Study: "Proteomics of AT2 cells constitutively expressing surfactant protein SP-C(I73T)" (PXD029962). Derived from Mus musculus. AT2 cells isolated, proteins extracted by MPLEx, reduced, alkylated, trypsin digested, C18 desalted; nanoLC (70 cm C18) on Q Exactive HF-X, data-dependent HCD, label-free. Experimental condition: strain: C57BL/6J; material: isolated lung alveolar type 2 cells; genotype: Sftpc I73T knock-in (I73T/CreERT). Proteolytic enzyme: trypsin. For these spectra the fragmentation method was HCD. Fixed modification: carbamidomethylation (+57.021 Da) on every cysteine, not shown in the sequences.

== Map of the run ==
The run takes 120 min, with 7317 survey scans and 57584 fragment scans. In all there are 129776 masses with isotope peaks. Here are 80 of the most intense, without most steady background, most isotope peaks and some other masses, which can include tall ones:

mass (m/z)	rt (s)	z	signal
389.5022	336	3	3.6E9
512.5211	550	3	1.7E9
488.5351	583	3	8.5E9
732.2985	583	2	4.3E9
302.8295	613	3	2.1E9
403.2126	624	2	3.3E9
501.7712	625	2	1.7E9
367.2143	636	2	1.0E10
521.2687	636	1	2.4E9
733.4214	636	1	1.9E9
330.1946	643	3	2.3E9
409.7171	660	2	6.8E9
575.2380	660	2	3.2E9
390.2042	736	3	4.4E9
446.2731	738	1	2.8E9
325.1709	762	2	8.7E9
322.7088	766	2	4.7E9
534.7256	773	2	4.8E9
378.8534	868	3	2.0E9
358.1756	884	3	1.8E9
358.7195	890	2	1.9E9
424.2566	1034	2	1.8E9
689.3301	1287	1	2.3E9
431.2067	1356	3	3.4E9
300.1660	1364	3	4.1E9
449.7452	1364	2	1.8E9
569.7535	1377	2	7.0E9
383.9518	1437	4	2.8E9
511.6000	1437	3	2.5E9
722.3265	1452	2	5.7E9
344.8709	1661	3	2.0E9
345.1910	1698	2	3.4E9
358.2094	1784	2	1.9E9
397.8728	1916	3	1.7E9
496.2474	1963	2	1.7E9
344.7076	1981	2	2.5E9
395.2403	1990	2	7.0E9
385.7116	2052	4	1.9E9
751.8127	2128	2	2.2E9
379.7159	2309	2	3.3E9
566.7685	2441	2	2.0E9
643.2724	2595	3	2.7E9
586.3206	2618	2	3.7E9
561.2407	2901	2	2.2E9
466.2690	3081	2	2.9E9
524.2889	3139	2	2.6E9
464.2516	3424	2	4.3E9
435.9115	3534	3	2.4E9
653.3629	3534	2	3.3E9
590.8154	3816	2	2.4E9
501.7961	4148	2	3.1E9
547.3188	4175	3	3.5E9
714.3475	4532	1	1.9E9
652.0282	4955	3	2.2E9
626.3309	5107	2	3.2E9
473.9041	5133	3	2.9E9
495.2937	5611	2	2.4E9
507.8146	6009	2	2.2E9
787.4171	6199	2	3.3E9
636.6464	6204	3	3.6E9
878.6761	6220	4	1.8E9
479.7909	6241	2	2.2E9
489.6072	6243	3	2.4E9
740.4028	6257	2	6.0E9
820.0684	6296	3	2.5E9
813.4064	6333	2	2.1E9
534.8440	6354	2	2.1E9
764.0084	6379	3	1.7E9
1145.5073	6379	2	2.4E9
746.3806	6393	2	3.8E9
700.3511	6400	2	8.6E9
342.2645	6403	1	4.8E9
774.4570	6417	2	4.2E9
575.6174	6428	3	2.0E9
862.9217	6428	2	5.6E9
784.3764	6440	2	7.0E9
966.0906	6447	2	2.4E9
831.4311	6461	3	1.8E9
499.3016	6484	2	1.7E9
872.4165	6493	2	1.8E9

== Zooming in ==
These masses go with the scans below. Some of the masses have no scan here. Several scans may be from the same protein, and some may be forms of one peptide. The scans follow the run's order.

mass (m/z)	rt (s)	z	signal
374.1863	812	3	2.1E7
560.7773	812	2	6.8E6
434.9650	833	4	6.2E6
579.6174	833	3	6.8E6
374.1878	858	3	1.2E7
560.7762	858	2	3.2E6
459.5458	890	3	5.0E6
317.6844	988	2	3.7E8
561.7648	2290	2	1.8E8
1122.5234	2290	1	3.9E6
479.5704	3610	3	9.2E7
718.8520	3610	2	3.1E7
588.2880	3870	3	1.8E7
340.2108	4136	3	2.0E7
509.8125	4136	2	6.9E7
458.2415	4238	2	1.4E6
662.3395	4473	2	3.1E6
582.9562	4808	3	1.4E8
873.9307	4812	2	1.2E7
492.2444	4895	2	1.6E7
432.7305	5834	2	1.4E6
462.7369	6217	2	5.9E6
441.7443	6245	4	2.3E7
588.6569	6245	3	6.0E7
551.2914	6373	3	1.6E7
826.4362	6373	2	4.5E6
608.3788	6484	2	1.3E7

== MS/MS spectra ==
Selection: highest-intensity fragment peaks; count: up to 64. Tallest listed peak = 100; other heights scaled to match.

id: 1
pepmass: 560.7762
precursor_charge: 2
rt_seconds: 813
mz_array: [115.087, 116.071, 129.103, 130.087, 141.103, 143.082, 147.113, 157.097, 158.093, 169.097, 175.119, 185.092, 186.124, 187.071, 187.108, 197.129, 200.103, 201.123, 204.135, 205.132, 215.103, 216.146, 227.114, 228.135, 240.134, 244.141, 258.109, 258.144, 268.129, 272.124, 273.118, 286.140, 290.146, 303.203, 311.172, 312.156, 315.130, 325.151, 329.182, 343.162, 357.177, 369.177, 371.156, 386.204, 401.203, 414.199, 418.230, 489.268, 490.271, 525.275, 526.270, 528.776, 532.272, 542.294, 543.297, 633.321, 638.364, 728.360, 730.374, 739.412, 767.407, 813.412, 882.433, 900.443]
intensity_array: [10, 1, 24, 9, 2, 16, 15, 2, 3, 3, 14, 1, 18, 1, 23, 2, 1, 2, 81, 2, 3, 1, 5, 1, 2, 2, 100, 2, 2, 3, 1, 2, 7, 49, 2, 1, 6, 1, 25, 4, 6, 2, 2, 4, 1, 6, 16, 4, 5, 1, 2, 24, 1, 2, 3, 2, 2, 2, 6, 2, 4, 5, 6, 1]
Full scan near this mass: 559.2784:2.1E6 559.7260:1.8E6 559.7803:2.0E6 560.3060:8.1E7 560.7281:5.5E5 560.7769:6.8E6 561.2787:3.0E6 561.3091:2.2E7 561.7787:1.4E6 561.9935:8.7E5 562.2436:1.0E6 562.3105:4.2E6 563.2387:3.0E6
What each peak is: parent-CH4SO(2+) (528.776) | y1 (175.119) | y2 (290.146) | b8-CH4SO (882.433) | y6-NH3(2+) (357.177) | y6 (730.374) | y7-CH4SO (813.412) | b2-NH3 (227.114) | b7-CH4SO (767.407) | y1-NH3 (158.093) | b2 (244.141) | b5-H2O(2+) (286.140) | b6-CH4SO (638.364) | y5 (633.321) | a2 (216.146) | y2-NH3 (273.118) | y4 (532.272) | b5-CH4SO (525.275)
Interpretation: SRM(ox)PTLEDR
Estimated confidence: 90%
Other possibilities: none found
Protein: Cytochrome P450 2F2 (Cyp2f2, P33267)

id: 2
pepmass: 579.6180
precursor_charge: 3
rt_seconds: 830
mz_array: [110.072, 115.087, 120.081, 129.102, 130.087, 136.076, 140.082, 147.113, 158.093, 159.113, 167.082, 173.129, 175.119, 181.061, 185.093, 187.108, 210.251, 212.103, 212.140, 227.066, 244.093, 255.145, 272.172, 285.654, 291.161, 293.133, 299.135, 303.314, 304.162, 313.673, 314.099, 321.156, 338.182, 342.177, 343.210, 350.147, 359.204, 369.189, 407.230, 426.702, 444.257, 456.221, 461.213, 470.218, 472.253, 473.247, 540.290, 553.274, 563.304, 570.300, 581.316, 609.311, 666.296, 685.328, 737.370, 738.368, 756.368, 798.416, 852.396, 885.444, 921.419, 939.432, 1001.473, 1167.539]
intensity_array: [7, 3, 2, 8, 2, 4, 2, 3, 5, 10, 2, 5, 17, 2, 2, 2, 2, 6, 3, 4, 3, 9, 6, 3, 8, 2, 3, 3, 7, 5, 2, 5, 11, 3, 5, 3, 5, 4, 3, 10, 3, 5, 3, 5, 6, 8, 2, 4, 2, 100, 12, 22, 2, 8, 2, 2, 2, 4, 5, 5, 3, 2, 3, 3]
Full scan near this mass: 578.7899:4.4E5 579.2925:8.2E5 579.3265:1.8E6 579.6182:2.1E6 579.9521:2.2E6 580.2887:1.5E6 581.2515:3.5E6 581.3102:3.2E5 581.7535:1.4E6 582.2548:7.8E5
What each peak is: y5 (570.300) | b5 (609.311) | y1 (175.119) | a5 (581.316) | a2 (159.113) | b7(2+) (426.702) | y2-NH3 (255.145) | y4 (473.247) | y6 (685.328) | Imm-H (110.072) | y2 (272.172) | internal PN (212.103) | b4 (472.253) | b8(2+) (470.218) | y1-NH3 (158.093) | y4-NH3 (456.221) | b7 (852.396) | b3 (343.210) | y3 (359.204) | y8 (885.444) | b6(2+) (369.189) | y5-NH3 (553.274) | y7 (798.416) | internal PNS (299.135) | a4 (444.257) | b8-H2O(2+) (461.213) | y3-NH3 (342.177) | y5(2+) (285.654) | internal QD (244.093) | b8-H2O (921.419) | b10 (1167.539) | internal SP (185.093) | b8 (939.432) | internal SP-H2O (167.082) | b2 (187.108) | b6 (737.370)
Interpretation: SVREHQDSLDPNSPR
Estimated confidence: 99%
Other possibilities: none found
Protein: Cytochrome P450 2F2 (Cyp2f2, P33267)

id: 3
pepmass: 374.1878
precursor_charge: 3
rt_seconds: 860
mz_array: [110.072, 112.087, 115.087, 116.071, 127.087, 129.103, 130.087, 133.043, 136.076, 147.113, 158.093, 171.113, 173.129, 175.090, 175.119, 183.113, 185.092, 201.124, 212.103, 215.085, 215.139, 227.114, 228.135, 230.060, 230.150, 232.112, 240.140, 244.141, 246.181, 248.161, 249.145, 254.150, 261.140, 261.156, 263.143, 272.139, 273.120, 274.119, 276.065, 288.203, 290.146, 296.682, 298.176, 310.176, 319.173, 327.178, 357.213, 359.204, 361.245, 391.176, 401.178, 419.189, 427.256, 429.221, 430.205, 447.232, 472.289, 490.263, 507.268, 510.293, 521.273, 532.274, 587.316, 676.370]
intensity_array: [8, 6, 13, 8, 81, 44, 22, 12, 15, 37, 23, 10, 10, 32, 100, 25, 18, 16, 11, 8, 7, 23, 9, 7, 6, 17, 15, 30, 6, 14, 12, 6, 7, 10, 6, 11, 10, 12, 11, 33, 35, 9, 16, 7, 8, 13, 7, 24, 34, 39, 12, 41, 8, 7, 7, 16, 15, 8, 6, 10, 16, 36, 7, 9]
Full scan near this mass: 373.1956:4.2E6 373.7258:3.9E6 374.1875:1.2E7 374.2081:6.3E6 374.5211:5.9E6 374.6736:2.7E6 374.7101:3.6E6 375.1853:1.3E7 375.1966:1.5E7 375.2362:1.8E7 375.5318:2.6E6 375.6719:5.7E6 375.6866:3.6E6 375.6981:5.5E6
Same neutral mass as scan 1, in a different charge state. Shared peaks include that scan's b2, y1, y2 and y4.
What each peak is: y1 (175.119) | y3 (419.189) | b3 (391.176) | y4 (532.274) | y2 (290.146) | b2 (244.141) | b2-NH3 (227.114) | y1-NH3 (158.093) | b3-CH4SO (327.178) | y3-H2O (401.178) | y2-NH3 (273.120) | y7-H2O(2+) (430.205) | Imm-R-NH3 (112.087)
Interpretation: SRM(ox)PTLEDR
Estimated confidence: 99%
Other possibilities: none found
Protein: Cytochrome P450 2F2 (Cyp2f2, P33267)

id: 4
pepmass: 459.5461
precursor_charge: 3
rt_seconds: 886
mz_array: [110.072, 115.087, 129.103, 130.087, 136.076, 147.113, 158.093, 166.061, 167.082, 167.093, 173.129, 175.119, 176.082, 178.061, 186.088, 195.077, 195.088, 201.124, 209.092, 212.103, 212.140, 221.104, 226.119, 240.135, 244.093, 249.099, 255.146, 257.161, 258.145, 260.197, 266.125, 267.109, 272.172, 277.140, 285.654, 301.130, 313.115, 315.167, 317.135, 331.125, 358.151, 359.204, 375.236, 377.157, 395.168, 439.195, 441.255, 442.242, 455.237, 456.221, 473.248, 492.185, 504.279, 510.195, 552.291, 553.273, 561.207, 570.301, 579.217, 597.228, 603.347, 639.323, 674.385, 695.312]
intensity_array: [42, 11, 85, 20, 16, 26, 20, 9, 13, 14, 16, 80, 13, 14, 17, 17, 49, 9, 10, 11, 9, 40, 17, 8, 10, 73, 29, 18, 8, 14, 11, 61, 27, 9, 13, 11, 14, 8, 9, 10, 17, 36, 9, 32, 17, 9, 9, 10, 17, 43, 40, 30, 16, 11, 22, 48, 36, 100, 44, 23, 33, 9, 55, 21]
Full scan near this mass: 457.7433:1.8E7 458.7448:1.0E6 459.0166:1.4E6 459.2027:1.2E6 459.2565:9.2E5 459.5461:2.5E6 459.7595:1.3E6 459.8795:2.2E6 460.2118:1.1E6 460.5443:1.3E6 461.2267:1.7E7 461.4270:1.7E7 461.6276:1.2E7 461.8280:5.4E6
What each peak is: none made
Interpretation: no confident match

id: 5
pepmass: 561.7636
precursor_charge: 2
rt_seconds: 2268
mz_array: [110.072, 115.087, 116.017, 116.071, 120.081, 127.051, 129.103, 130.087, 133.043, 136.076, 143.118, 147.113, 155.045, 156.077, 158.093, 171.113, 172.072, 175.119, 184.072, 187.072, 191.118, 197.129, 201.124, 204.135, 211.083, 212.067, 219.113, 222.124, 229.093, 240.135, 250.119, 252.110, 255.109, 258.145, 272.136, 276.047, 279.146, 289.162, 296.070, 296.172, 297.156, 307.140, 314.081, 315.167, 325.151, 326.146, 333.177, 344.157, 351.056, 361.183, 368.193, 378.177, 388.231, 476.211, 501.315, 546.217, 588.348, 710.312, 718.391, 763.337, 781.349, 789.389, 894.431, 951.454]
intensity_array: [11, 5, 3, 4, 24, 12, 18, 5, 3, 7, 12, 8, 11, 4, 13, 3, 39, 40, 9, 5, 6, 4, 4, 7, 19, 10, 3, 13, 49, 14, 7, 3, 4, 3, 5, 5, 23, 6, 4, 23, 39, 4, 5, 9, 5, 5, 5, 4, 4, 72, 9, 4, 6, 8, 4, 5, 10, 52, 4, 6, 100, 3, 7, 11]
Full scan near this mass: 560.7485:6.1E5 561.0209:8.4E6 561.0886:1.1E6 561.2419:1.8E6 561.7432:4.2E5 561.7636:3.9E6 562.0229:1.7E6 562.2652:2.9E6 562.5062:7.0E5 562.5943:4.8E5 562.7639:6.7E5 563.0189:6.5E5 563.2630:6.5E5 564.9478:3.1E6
What each peak is: y7 (781.349) | y3 (361.183) | y6 (710.312) | b3 (229.093) | y1 (175.119) | b2 (172.072) | Imm-F (120.081) | b3-H2O (211.083) | y1-NH3 (158.093) | internal GI-CO (143.118) | y9 (951.454) | b2-NH3 (155.045) | b3-NH3 (212.067) | y4 (476.211) | y8 (894.431) | internal AF-CO (191.118) | y7-H2O (763.337) | y5-NH3 (546.217) | b4-NH3 (325.151) | internal GE (187.072) | y3-NH3 (344.157) | internal GI (171.113) | internal AF (219.113)
Interpretation: GNGIAFSDGER
Estimated confidence: 99%
Other possibilities: none found
Protein: Cytochrome P450 2F2 (Cyp2f2, P33267)

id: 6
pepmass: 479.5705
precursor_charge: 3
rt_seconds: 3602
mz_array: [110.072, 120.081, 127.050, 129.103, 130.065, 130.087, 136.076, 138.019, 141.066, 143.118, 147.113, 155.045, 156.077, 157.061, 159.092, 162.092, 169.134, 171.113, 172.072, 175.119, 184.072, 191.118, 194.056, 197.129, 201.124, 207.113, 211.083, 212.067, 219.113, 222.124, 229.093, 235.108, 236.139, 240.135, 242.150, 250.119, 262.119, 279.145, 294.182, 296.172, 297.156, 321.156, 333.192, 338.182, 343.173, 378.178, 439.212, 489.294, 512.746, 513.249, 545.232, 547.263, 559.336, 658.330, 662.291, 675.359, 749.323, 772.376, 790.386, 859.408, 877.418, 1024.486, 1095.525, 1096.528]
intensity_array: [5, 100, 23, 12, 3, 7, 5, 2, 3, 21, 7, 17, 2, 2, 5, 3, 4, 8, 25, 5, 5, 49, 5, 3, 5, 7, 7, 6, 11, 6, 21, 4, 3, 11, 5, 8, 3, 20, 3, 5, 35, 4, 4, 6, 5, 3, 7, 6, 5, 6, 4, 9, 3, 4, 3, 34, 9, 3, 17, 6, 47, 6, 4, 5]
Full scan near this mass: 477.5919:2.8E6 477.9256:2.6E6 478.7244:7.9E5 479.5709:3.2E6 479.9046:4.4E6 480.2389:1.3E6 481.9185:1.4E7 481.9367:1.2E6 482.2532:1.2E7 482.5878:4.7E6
Compared with scan 5, this peptide measures about 314.18 Da heavier. The peaks in common include that scan's b2 and b3. Moved by the same mass: scan 5's y1 to 489.294 (y3 here), y3 to 675.359 (y5 here), y4 to 790.386 (y6 here), y6 to 1024.486 (y8 here), y7 to 1095.525 (y9 here).
What each peak is: Imm-F (120.081) | internal AF-CO (191.118) | y7 (877.418) | y5 (675.359) | b2 (172.072) | internal GI-CO (143.118) | b3 (229.093) | b2-NH3 (155.045) | y6 (790.386) | y1-H2O (129.103) | internal AF (219.113) | internal GI (171.113) | internal FS-CO (207.113) | y1-NH3 (130.087) | b3-H2O (211.083) | y7(2+) (439.212) | y1 (147.113) | y8 (1024.486) | y3 (489.294) | b3-NH3 (212.067) | y8(2+)+i (513.249) | y5(2+) (338.182) | y7-H2O (859.408) | y8(2+) (512.746) | internal GIA (242.150) | Imm-W (159.092) | y9+i (1096.528) | internal GER (343.173) | y9 (1095.525) | internal FS (235.108) | y5-NH3 (658.330) | y2 (333.192) | y6-H2O (772.376)
Interpretation: GNGIAFSDGERWK
Estimated confidence: 99%
Other possibilities: none found
Protein: Cytochrome P450 2F2 (Cyp2f2, P33267)

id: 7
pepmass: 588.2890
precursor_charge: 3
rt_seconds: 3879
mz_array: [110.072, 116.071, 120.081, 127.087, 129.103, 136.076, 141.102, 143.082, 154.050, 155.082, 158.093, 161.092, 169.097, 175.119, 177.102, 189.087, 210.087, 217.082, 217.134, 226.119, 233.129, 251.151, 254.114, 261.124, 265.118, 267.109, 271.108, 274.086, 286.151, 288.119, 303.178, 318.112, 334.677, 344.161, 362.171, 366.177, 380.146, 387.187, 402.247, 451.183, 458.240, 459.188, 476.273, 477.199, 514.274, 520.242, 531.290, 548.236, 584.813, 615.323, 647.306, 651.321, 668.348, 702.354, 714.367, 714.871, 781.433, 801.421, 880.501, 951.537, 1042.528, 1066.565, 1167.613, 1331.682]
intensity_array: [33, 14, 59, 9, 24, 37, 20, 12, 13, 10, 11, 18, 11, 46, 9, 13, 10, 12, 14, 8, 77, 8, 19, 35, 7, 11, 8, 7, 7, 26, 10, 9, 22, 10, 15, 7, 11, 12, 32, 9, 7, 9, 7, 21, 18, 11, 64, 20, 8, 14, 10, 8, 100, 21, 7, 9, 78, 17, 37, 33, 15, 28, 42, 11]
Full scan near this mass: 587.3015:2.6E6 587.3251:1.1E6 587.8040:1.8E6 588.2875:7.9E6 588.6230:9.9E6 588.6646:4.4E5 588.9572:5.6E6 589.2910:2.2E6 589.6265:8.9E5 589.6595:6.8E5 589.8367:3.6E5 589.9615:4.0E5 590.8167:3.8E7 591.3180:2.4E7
What each peak is: y5 (668.348) | y6 (781.433) | internal PY-CO (233.129) | y4 (531.290) | y1 (175.119) | y10 (1167.613) | Imm-Y (136.076) | y7 (880.501) | internal PY (261.124) | y8 (951.537) | Imm-H (110.072) | y3 (402.247) | y9 (1066.565) | internal TDA (288.119) | y5(2+) (334.677) | internal PYTD (477.199) | internal PYTDA (548.236) | a2 (161.092) | internal PYT (362.171) | b2 (189.087) | internal TDAV (387.187) | internal TD (217.082) | internal HE (267.109) | internal YTD (380.146) | y1-NH3 (158.093) | internal PYTDAV (647.306) | y2 (303.178) | internal PYT-H2O (344.161) | b3-H2O (318.112) | internal YTDA (451.183) | y12(2+)+i (714.871) | internal IH (251.151) | y5-NH3 (651.321) | y12(2+) (714.367) | y2-NH3 (286.151) | internal YT (265.118) | internal HEV (366.177) | y8(2+) (476.273)
Interpretation: TSM(ox)PYTDAVIHEVQR
Estimated confidence: 99%
Other possibilities: none found
Protein: Cytochrome P450 2F2 (Cyp2f2, P33267)

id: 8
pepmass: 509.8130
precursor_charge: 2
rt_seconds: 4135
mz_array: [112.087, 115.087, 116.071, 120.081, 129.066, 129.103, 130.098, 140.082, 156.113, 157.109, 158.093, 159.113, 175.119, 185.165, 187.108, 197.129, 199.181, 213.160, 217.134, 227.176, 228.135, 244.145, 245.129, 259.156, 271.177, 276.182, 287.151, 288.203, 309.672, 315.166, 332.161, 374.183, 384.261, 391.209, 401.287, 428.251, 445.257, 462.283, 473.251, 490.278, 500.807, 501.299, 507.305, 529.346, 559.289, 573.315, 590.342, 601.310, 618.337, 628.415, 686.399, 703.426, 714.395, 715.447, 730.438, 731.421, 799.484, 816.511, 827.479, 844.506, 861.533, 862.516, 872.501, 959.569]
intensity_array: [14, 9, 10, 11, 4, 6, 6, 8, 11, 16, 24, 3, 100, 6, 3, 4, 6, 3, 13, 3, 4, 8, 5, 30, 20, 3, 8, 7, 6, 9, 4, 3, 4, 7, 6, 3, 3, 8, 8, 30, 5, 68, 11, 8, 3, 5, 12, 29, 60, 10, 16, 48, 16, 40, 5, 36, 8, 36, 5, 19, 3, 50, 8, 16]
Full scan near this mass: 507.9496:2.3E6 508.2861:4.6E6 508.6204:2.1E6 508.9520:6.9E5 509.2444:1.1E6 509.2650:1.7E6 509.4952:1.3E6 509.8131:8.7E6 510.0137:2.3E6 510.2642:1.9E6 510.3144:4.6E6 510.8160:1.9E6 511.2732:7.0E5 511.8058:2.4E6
What each peak is: y1 (175.119) | parent-NH3(2+) (501.299) | b5 (618.337) | y7 (862.516) | a6 (703.426) | y6 (715.447) | a7 (816.511) | b6 (731.421) | b4 (490.278) | b5-NH3 (601.310) | y1-NH3 (158.093) | y2-NH3 (271.177) | b7 (844.506) | y1-H2O (157.109) | b6-NH3 (714.395) | Imm-R-NH3 (112.087) | a5 (590.342) | Imm-F (120.081) | y5 (628.415) | internal SVQ (315.166) | a4 (462.283) | y4 (529.346) | b4-NH3 (473.251) | b2-NH3 (287.151) | y2 (288.203) | b3 (391.209) | y3 (401.287) | b5(2+) (309.672) | internal IL-CO (199.181) | b7-NH3 (827.479) | parent-H2O(2+) (500.807) | y3-NH3 (384.261) | internal VQ (228.135) | b3-NH3 (374.183) | internal SV (187.108) | internal SVQI (428.251) | internal SV-CO (159.113) | a2 (276.182) | internal IL (227.176)
Interpretation: RFSVQILR
Estimated confidence: 99%
Other possibilities: none found
Protein: Cytochrome P450 2F2 (Cyp2f2, P33267)

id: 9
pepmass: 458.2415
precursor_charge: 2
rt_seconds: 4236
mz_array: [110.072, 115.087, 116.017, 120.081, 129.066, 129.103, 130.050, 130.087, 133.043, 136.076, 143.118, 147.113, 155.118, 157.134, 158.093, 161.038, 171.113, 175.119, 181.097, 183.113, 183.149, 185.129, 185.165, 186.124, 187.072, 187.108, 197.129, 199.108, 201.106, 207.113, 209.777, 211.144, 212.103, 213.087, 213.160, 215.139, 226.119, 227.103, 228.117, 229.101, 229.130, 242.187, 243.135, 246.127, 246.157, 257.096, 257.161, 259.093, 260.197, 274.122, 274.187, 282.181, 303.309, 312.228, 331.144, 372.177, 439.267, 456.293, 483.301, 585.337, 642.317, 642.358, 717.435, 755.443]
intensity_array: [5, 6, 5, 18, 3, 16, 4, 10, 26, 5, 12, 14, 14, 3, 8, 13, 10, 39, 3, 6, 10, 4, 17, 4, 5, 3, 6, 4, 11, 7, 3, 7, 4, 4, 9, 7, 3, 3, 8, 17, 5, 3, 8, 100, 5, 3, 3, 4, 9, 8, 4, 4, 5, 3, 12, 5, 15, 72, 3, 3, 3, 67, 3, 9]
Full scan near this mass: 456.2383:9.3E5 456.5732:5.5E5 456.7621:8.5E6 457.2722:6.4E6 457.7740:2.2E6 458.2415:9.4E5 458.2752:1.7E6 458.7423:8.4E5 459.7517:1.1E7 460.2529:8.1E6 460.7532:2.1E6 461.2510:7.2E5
What each peak is: a2 (246.127) | y4 (456.293) | y6 (642.358) | y1 (175.119) | a1 (133.043) | y4-NH3 (439.267) | b3 (331.144) | internal LG-CO (143.118) | internal LG (171.113) | internal PL-CO (183.149) | y7 (755.443) | y1-NH3 (158.093) | b2 (274.122) | internal PL (211.144) | y2-NH3 (229.130) | internal GE (187.072) | y2 (246.157) | internal PLA (282.181) | internal EP-CO (199.108) | internal LA (185.129) | y5 (585.337) | internal EP (227.103) | internal LA-CO (157.134)
Interpretation: CLGEPLAR
Estimated confidence: 99%
Other possibilities: none found
Protein: Cytochrome P450 2F2 (Cyp2f2, P33267) (or a close relative)

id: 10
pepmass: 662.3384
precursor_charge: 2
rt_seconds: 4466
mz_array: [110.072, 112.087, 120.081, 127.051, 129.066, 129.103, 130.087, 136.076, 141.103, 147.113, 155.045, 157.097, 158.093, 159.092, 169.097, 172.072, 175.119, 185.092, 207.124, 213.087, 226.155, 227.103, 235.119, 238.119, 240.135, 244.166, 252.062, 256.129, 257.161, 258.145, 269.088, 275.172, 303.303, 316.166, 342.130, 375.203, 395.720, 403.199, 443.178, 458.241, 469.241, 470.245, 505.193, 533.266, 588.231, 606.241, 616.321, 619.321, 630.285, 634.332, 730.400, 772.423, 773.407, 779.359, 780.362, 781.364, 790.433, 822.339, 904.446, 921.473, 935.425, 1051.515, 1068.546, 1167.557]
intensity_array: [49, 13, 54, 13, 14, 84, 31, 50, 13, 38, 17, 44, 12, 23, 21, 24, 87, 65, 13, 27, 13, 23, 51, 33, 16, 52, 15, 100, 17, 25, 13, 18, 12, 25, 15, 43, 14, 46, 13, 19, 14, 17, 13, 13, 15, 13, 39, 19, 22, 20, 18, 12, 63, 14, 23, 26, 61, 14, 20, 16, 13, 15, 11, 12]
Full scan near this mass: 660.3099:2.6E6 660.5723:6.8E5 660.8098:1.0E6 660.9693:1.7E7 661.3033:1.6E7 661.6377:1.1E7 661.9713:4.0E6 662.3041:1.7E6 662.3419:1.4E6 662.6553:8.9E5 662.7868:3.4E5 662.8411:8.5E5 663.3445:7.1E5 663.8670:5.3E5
What each peak is: b3 (256.129) | y1 (175.119) | b2 (185.092) | y7-NH3 (773.407) | y7 (790.433) | Imm-F (120.081) | b4 (403.199) | a2 (157.097) | a4 (375.203) | internal PFSAGR (616.321) | b3-H2O (238.119) | internal PAF (316.166) | y8-NH3 (904.446) | y8 (921.473) | y9-NH3 (1051.515) | y7(2+) (395.720) | Imm-R-NH3 (112.087) | y1-NH3 (158.093) | y7-H2O (772.423) | y9 (1068.546)
Interpretation: SPAFMPFSAGRR
Estimated confidence: 90%
Other possibilities: none found
Protein: Cytochrome P450 2F2 (Cyp2f2, P33267)

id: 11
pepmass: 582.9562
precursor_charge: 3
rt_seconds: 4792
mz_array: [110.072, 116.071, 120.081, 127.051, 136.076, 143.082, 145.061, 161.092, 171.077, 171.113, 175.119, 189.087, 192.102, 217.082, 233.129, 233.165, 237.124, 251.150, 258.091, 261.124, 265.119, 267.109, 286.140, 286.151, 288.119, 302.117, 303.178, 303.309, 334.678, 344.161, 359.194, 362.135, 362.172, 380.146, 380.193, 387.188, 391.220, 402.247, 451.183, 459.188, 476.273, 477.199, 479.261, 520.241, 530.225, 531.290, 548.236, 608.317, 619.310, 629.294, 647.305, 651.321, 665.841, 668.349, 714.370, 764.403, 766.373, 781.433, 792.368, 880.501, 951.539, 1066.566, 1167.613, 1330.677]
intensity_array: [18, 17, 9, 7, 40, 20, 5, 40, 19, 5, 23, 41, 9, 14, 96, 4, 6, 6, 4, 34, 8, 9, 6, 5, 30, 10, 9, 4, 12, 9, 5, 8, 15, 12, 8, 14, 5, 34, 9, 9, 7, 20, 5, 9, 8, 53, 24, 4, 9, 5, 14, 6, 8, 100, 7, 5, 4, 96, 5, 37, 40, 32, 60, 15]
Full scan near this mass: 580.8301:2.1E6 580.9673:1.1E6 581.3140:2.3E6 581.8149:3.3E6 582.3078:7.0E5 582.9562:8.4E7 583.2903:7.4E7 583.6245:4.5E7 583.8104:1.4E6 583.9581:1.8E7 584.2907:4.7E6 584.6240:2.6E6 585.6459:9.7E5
Compared with scan 7, the neutral mass is about 16.00 Da lighter. Recurring here: that scan's y5(2+), y6, y7, y8, y8(2+), y9, y10 and y12(2+).
What each peak is: y5 (668.349) | internal PY-CO (233.129) | y6 (781.433) | y10 (1167.613) | y4 (531.290) | b2 (189.087) | Imm-Y (136.076) | a2 (161.092) | y8 (951.539) | y7 (880.501) | internal PY (261.124) | y3 (402.247) | y9 (1066.566) | internal TDA (288.119) | internal PYTDA (548.236) | y1 (175.119) | internal PYTD (477.199) | b2-H2O (171.077) | Imm-H (110.072) | internal PYT (362.172) | y11 (1330.677) | internal TDAV (387.188) | internal PYTDAV (647.305) | internal TD (217.082) | y5(2+) (334.678) | internal YTD (380.146) | b3-H2O (302.117) | y2 (303.178) | internal HE (267.109) | internal PYT-H2O (344.161) | internal YTDA (451.183) | y11(2+) (665.841) | internal IHE (380.193) | internal YTD-H2O (362.135) | internal YT (265.119) | y12(2+) (714.370) | y8(2+) (476.273) | y5-NH3 (651.321) | internal IH (251.150) | internal YT-CO (237.124) | internal DAV (286.140) | y6(2+) (391.220) | y2-NH3 (286.151) | internal AV (171.113) | internal VIHE (479.261) | y6-NH3 (764.403)
Interpretation: TSMPYTDAVIHEVQR
Estimated confidence: 99%
Other possibilities: none found
Protein: Cytochrome P450 2F2 (Cyp2f2, P33267)

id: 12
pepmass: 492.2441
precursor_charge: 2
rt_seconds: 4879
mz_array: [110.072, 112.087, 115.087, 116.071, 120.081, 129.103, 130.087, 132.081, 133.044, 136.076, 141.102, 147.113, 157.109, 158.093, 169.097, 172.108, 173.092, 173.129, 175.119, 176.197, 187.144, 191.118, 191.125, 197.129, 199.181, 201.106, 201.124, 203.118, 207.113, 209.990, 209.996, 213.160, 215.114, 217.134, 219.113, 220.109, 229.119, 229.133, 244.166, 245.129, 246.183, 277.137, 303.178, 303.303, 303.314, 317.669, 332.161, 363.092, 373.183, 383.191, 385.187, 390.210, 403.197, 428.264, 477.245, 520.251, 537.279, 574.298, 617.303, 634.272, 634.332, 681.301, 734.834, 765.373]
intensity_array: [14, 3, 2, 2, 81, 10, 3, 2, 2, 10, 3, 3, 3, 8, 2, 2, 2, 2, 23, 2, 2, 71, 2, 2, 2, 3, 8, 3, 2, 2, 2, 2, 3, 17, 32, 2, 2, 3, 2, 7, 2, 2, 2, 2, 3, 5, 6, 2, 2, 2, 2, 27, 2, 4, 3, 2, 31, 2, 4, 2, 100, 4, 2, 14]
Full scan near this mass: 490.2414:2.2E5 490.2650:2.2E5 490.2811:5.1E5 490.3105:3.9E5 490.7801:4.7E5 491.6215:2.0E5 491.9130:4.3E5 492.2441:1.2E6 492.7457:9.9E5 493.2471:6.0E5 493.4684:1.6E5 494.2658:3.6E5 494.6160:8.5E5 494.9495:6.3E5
What each peak is: y6 (634.332) | Imm-F (120.081) | a2 (191.118) | b2 (219.113) | y5 (537.279) | y4 (390.210) | y1 (175.119) | internal PF-CO (217.134) | y7 (765.373) | y1-NH3 (158.093) | internal PF (245.129) | internal PFS (332.161) | y6(2+) (317.669) | y6-NH3 (617.303) | Imm-R-NH3 (112.087) | y2-NH3 (215.114) | y1-H2O (157.109) | internal PFSA (403.197) | y4-NH3 (373.183) | y7(2+) (383.191) | y3 (303.178) | y5-NH3 (520.251)
Interpretation: AFMPFSAGR
Estimated confidence: 99%
Other possibilities: none found
Protein: Cytochrome P450 2F2 (Cyp2f2, P33267) (or a close relative)

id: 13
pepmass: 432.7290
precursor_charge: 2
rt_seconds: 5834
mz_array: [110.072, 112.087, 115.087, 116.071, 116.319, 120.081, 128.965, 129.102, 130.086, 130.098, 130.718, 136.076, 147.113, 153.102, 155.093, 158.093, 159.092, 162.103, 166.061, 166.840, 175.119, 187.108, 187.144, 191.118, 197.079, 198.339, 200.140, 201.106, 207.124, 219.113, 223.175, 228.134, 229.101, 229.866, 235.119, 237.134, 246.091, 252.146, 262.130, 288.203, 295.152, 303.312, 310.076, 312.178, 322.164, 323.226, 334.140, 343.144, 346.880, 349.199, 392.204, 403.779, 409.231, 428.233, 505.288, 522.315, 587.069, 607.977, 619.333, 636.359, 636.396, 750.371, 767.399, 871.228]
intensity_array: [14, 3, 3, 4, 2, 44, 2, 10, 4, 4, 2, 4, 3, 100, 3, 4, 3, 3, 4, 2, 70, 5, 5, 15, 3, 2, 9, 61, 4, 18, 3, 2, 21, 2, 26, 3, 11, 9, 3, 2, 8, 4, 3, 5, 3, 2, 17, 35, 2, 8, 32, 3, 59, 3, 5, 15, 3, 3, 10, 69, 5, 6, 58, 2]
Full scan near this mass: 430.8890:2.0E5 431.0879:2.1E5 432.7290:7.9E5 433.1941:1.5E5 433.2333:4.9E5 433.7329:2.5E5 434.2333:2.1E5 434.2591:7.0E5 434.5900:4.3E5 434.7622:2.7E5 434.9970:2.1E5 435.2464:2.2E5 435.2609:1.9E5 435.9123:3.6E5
What each peak is: y1 (175.119) | y5 (636.359) | a2 (201.106) | y3 (409.231) | y6 (767.399) | b3 (343.144) | y3-NH3 (392.204) | internal PH (235.119) | b2 (229.101) | y4 (522.315) | Imm-H (110.072) | internal MN (246.091) | y5-NH3 (619.333) | internal NL-CO (200.140) | y2-NH3 (295.152) | y6-NH3 (750.371) | y2 (312.178) | y4-NH3 (505.288) | y1-NH3 (158.093) | internal PH-CO (207.124) | Imm-R-NH3 (112.087) | internal NL (228.134)
Interpretation: PMNLPHR
Estimated confidence: 99%
Other possibilities: none found
Protein: Cytochrome P450 2F2 (Cyp2f2, P33267)

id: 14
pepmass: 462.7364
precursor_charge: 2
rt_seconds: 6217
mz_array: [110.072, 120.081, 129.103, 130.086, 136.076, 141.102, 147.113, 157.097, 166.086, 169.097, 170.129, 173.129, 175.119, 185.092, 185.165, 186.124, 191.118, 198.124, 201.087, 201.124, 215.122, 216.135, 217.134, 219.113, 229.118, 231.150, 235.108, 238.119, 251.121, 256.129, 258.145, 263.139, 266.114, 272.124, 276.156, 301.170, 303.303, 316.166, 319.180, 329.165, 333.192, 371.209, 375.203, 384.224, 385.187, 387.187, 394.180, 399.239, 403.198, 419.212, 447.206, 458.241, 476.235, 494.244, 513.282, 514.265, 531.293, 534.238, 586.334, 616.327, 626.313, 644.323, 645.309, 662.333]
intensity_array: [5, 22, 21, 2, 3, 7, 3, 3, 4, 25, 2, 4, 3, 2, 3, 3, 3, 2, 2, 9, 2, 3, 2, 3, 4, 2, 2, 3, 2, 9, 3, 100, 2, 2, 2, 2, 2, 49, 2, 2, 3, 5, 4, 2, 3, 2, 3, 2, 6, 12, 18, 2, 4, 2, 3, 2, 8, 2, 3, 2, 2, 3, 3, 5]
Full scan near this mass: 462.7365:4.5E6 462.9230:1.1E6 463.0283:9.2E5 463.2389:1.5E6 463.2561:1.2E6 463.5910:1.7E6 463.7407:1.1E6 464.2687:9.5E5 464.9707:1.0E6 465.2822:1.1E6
What each peak is: y2 (263.139) | internal PAF (316.166) | Imm-F (120.081) | internal PAFM (447.206) | internal SPA (256.129) | b5 (531.293) | internal SPAF (403.198) | b6 (662.333) | y1 (166.086) | b6-H2O (644.323) | b2 (216.135) | internal SPA-H2O (238.119) | y3 (394.180) | b5-H2O (513.282) | b6-NH3 (645.309) | b4 (384.224) | b5-NH3 (514.265) | b2-H2O (198.124)
Interpretation: KSPAFMPF
Estimated confidence: 99%
Other possibilities: none found
Protein: Cytochrome P450 2F2 (Cyp2f2, P33267)

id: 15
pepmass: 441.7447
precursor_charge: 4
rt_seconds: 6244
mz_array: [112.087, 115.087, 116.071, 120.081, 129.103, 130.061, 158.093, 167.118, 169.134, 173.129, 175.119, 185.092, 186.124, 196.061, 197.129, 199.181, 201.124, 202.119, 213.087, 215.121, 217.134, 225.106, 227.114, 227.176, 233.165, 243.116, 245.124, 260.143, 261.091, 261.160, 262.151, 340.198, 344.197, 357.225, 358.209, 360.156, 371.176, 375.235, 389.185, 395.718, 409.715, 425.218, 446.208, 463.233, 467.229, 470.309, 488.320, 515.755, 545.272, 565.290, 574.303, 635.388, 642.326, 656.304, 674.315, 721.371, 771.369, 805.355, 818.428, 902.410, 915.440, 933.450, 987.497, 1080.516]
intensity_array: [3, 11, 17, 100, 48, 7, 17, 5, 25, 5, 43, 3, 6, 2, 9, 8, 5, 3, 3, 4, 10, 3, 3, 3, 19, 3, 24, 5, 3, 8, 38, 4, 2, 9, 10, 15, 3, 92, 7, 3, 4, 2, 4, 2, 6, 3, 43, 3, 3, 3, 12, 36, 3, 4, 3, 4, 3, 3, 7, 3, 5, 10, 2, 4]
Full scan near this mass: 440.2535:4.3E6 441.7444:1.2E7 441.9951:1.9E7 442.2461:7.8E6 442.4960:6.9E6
What each peak is: Imm-F (120.081) | y3 (375.235) | y4 (488.320) | y1 (175.119) | y2 (262.151) | y5 (635.388) | internal PV-CO (169.134) | y2-NH3 (245.124) | internal FI-CO (233.165) | y1-NH3 (158.093) | internal PFD (360.156) | b5 (574.303) | y3-NH3 (358.209) | b8 (933.450) | y3-H2O (357.225) | internal PV (197.129) | internal FI (261.160) | internal IL-CO (199.181) | b3 (389.185) | b7 (818.428) | b8(2+) (467.229) | internal GK (186.124) | internal LS-CO (173.129) | internal LS (201.124) | b2 (260.143) | b8-H2O (915.440) | b7(2+) (409.715) | b4 (446.208) | internal DP-CO (185.092) | internal DP (213.087) | Imm-R-NH3 (112.087) | b3-H2O (371.176) | internal ME (261.091) | b2-NH3 (243.116) | b10(2+) (565.290) | internal IL (227.176) | b9(2+) (515.755) | y4-H2O (470.309) | internal PVF (344.197)
Interpretation: KMEGKPFDPVFILSR
Estimated confidence: 99%
Other possibilities: none found
Protein: Cytochrome P450 2F2 (Cyp2f2, P33267)

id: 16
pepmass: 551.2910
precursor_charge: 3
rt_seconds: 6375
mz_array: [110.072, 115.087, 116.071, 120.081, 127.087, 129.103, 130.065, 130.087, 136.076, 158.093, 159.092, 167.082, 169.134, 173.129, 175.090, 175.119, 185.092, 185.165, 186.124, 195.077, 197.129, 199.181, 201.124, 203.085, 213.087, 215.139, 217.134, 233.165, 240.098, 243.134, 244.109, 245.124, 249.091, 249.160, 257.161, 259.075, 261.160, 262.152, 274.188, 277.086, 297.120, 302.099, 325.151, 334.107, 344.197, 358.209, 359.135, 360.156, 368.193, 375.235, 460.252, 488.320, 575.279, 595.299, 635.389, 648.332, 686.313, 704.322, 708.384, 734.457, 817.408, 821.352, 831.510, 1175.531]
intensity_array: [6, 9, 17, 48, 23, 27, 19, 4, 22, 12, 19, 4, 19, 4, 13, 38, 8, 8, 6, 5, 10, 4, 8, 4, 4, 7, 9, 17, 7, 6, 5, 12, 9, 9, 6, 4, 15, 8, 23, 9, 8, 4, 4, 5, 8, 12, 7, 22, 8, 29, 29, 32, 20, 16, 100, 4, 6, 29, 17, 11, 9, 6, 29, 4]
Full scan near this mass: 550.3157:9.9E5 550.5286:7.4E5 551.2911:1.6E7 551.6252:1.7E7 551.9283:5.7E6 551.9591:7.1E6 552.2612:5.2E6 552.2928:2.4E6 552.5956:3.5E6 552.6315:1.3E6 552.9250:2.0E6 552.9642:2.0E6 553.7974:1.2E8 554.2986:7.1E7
Against scan 15, the neutral mass is about 112.10 Da lighter. Shared peaks include scan 15's y1, y2, y3, y4 and y5. Shifted by that mass: that scan's b3 to 277.086 (b2 here), b4 to 334.107 (b3 here), b8 to 821.352 (b7 here).
What each peak is: y5 (635.389) | Imm-F (120.081) | y1 (175.119) | y4 (488.320) | y3 (375.235) | y7 (831.510) | internal PFD (360.156) | internal PV-CO (169.134) | internal FI-CO (233.165) | internal FI (261.160) | y1-NH3 (158.093) | y3-NH3 (358.209) | y2-NH3 (245.124) | y6 (734.457) | internal PV (197.129) | b2 (277.086) | a2 (249.091) | y2 (262.152) | internal LS (201.124) | internal PVF (344.197) | b7 (821.352) | internal GK (186.124) | b3 (334.107) | internal LS-CO (173.129) | b2-CH4SO (213.087) | b2-H2O (259.075)
Interpretation: M(ox)EGKPFDPVFILSR
Estimated confidence: 99%
Other possibilities: none found
Protein: Cytochrome P450 2F2 (Cyp2f2, P33267)

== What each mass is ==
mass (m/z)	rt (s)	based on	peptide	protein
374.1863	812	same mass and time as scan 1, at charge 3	SRM(ox)PTLEDR	Cyp2f2
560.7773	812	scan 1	SRM(ox)PTLEDR	Cyp2f2
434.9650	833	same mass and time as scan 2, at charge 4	SVREHQDSLDPNSPR	Cyp2f2
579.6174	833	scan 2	SVREHQDSLDPNSPR	Cyp2f2
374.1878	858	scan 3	SRM(ox)PTLEDR	Cyp2f2
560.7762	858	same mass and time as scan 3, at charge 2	SRM(ox)PTLEDR	Cyp2f2
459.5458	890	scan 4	unknown	-
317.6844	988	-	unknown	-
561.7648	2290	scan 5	GNGIAFSDGER	Cyp2f2
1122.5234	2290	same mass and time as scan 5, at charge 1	GNGIAFSDGER	Cyp2f2
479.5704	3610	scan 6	GNGIAFSDGERWK	Cyp2f2
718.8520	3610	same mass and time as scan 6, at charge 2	GNGIAFSDGERWK	Cyp2f2
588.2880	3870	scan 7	TSM(ox)PYTDAVIHEVQR	Cyp2f2
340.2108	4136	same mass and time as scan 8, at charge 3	RFSVQILR	Cyp2f2
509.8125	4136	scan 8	RFSVQILR	Cyp2f2
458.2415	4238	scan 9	CLGEPLAR	Cyp2f2 (or a close relative)
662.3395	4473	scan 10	SPAFMPFSAGRR	Cyp2f2
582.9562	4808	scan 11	TSMPYTDAVIHEVQR	Cyp2f2
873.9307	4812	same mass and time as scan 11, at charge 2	TSMPYTDAVIHEVQR	Cyp2f2
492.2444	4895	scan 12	AFMPFSAGR	Cyp2f2 (or a close relative)
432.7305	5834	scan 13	PMNLPHR	Cyp2f2
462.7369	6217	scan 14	KSPAFMPF	Cyp2f2
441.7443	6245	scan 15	KMEGKPFDPVFILSR	Cyp2f2
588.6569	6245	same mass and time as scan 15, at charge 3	KMEGKPFDPVFILSR	Cyp2f2
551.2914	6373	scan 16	M(ox)EGKPFDPVFILSR	Cyp2f2
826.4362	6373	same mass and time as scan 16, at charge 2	M(ox)EGKPFDPVFILSR	Cyp2f2
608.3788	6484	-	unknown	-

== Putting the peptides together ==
- Scans 1, 2, 3, 5, 6, 7, 8, 9, 10, 11, 12, 13, 14, 15 and 16: 13 peptides of Cytochrome P450 2F2 (Cyp2f2, P33267). These scans cover residues 110-122, 126-133, 159-173, 248-262, 335-358, 364-370, 422-434 and 436-443 of its 491 residues. 2 of the peptides could also come from a close relative.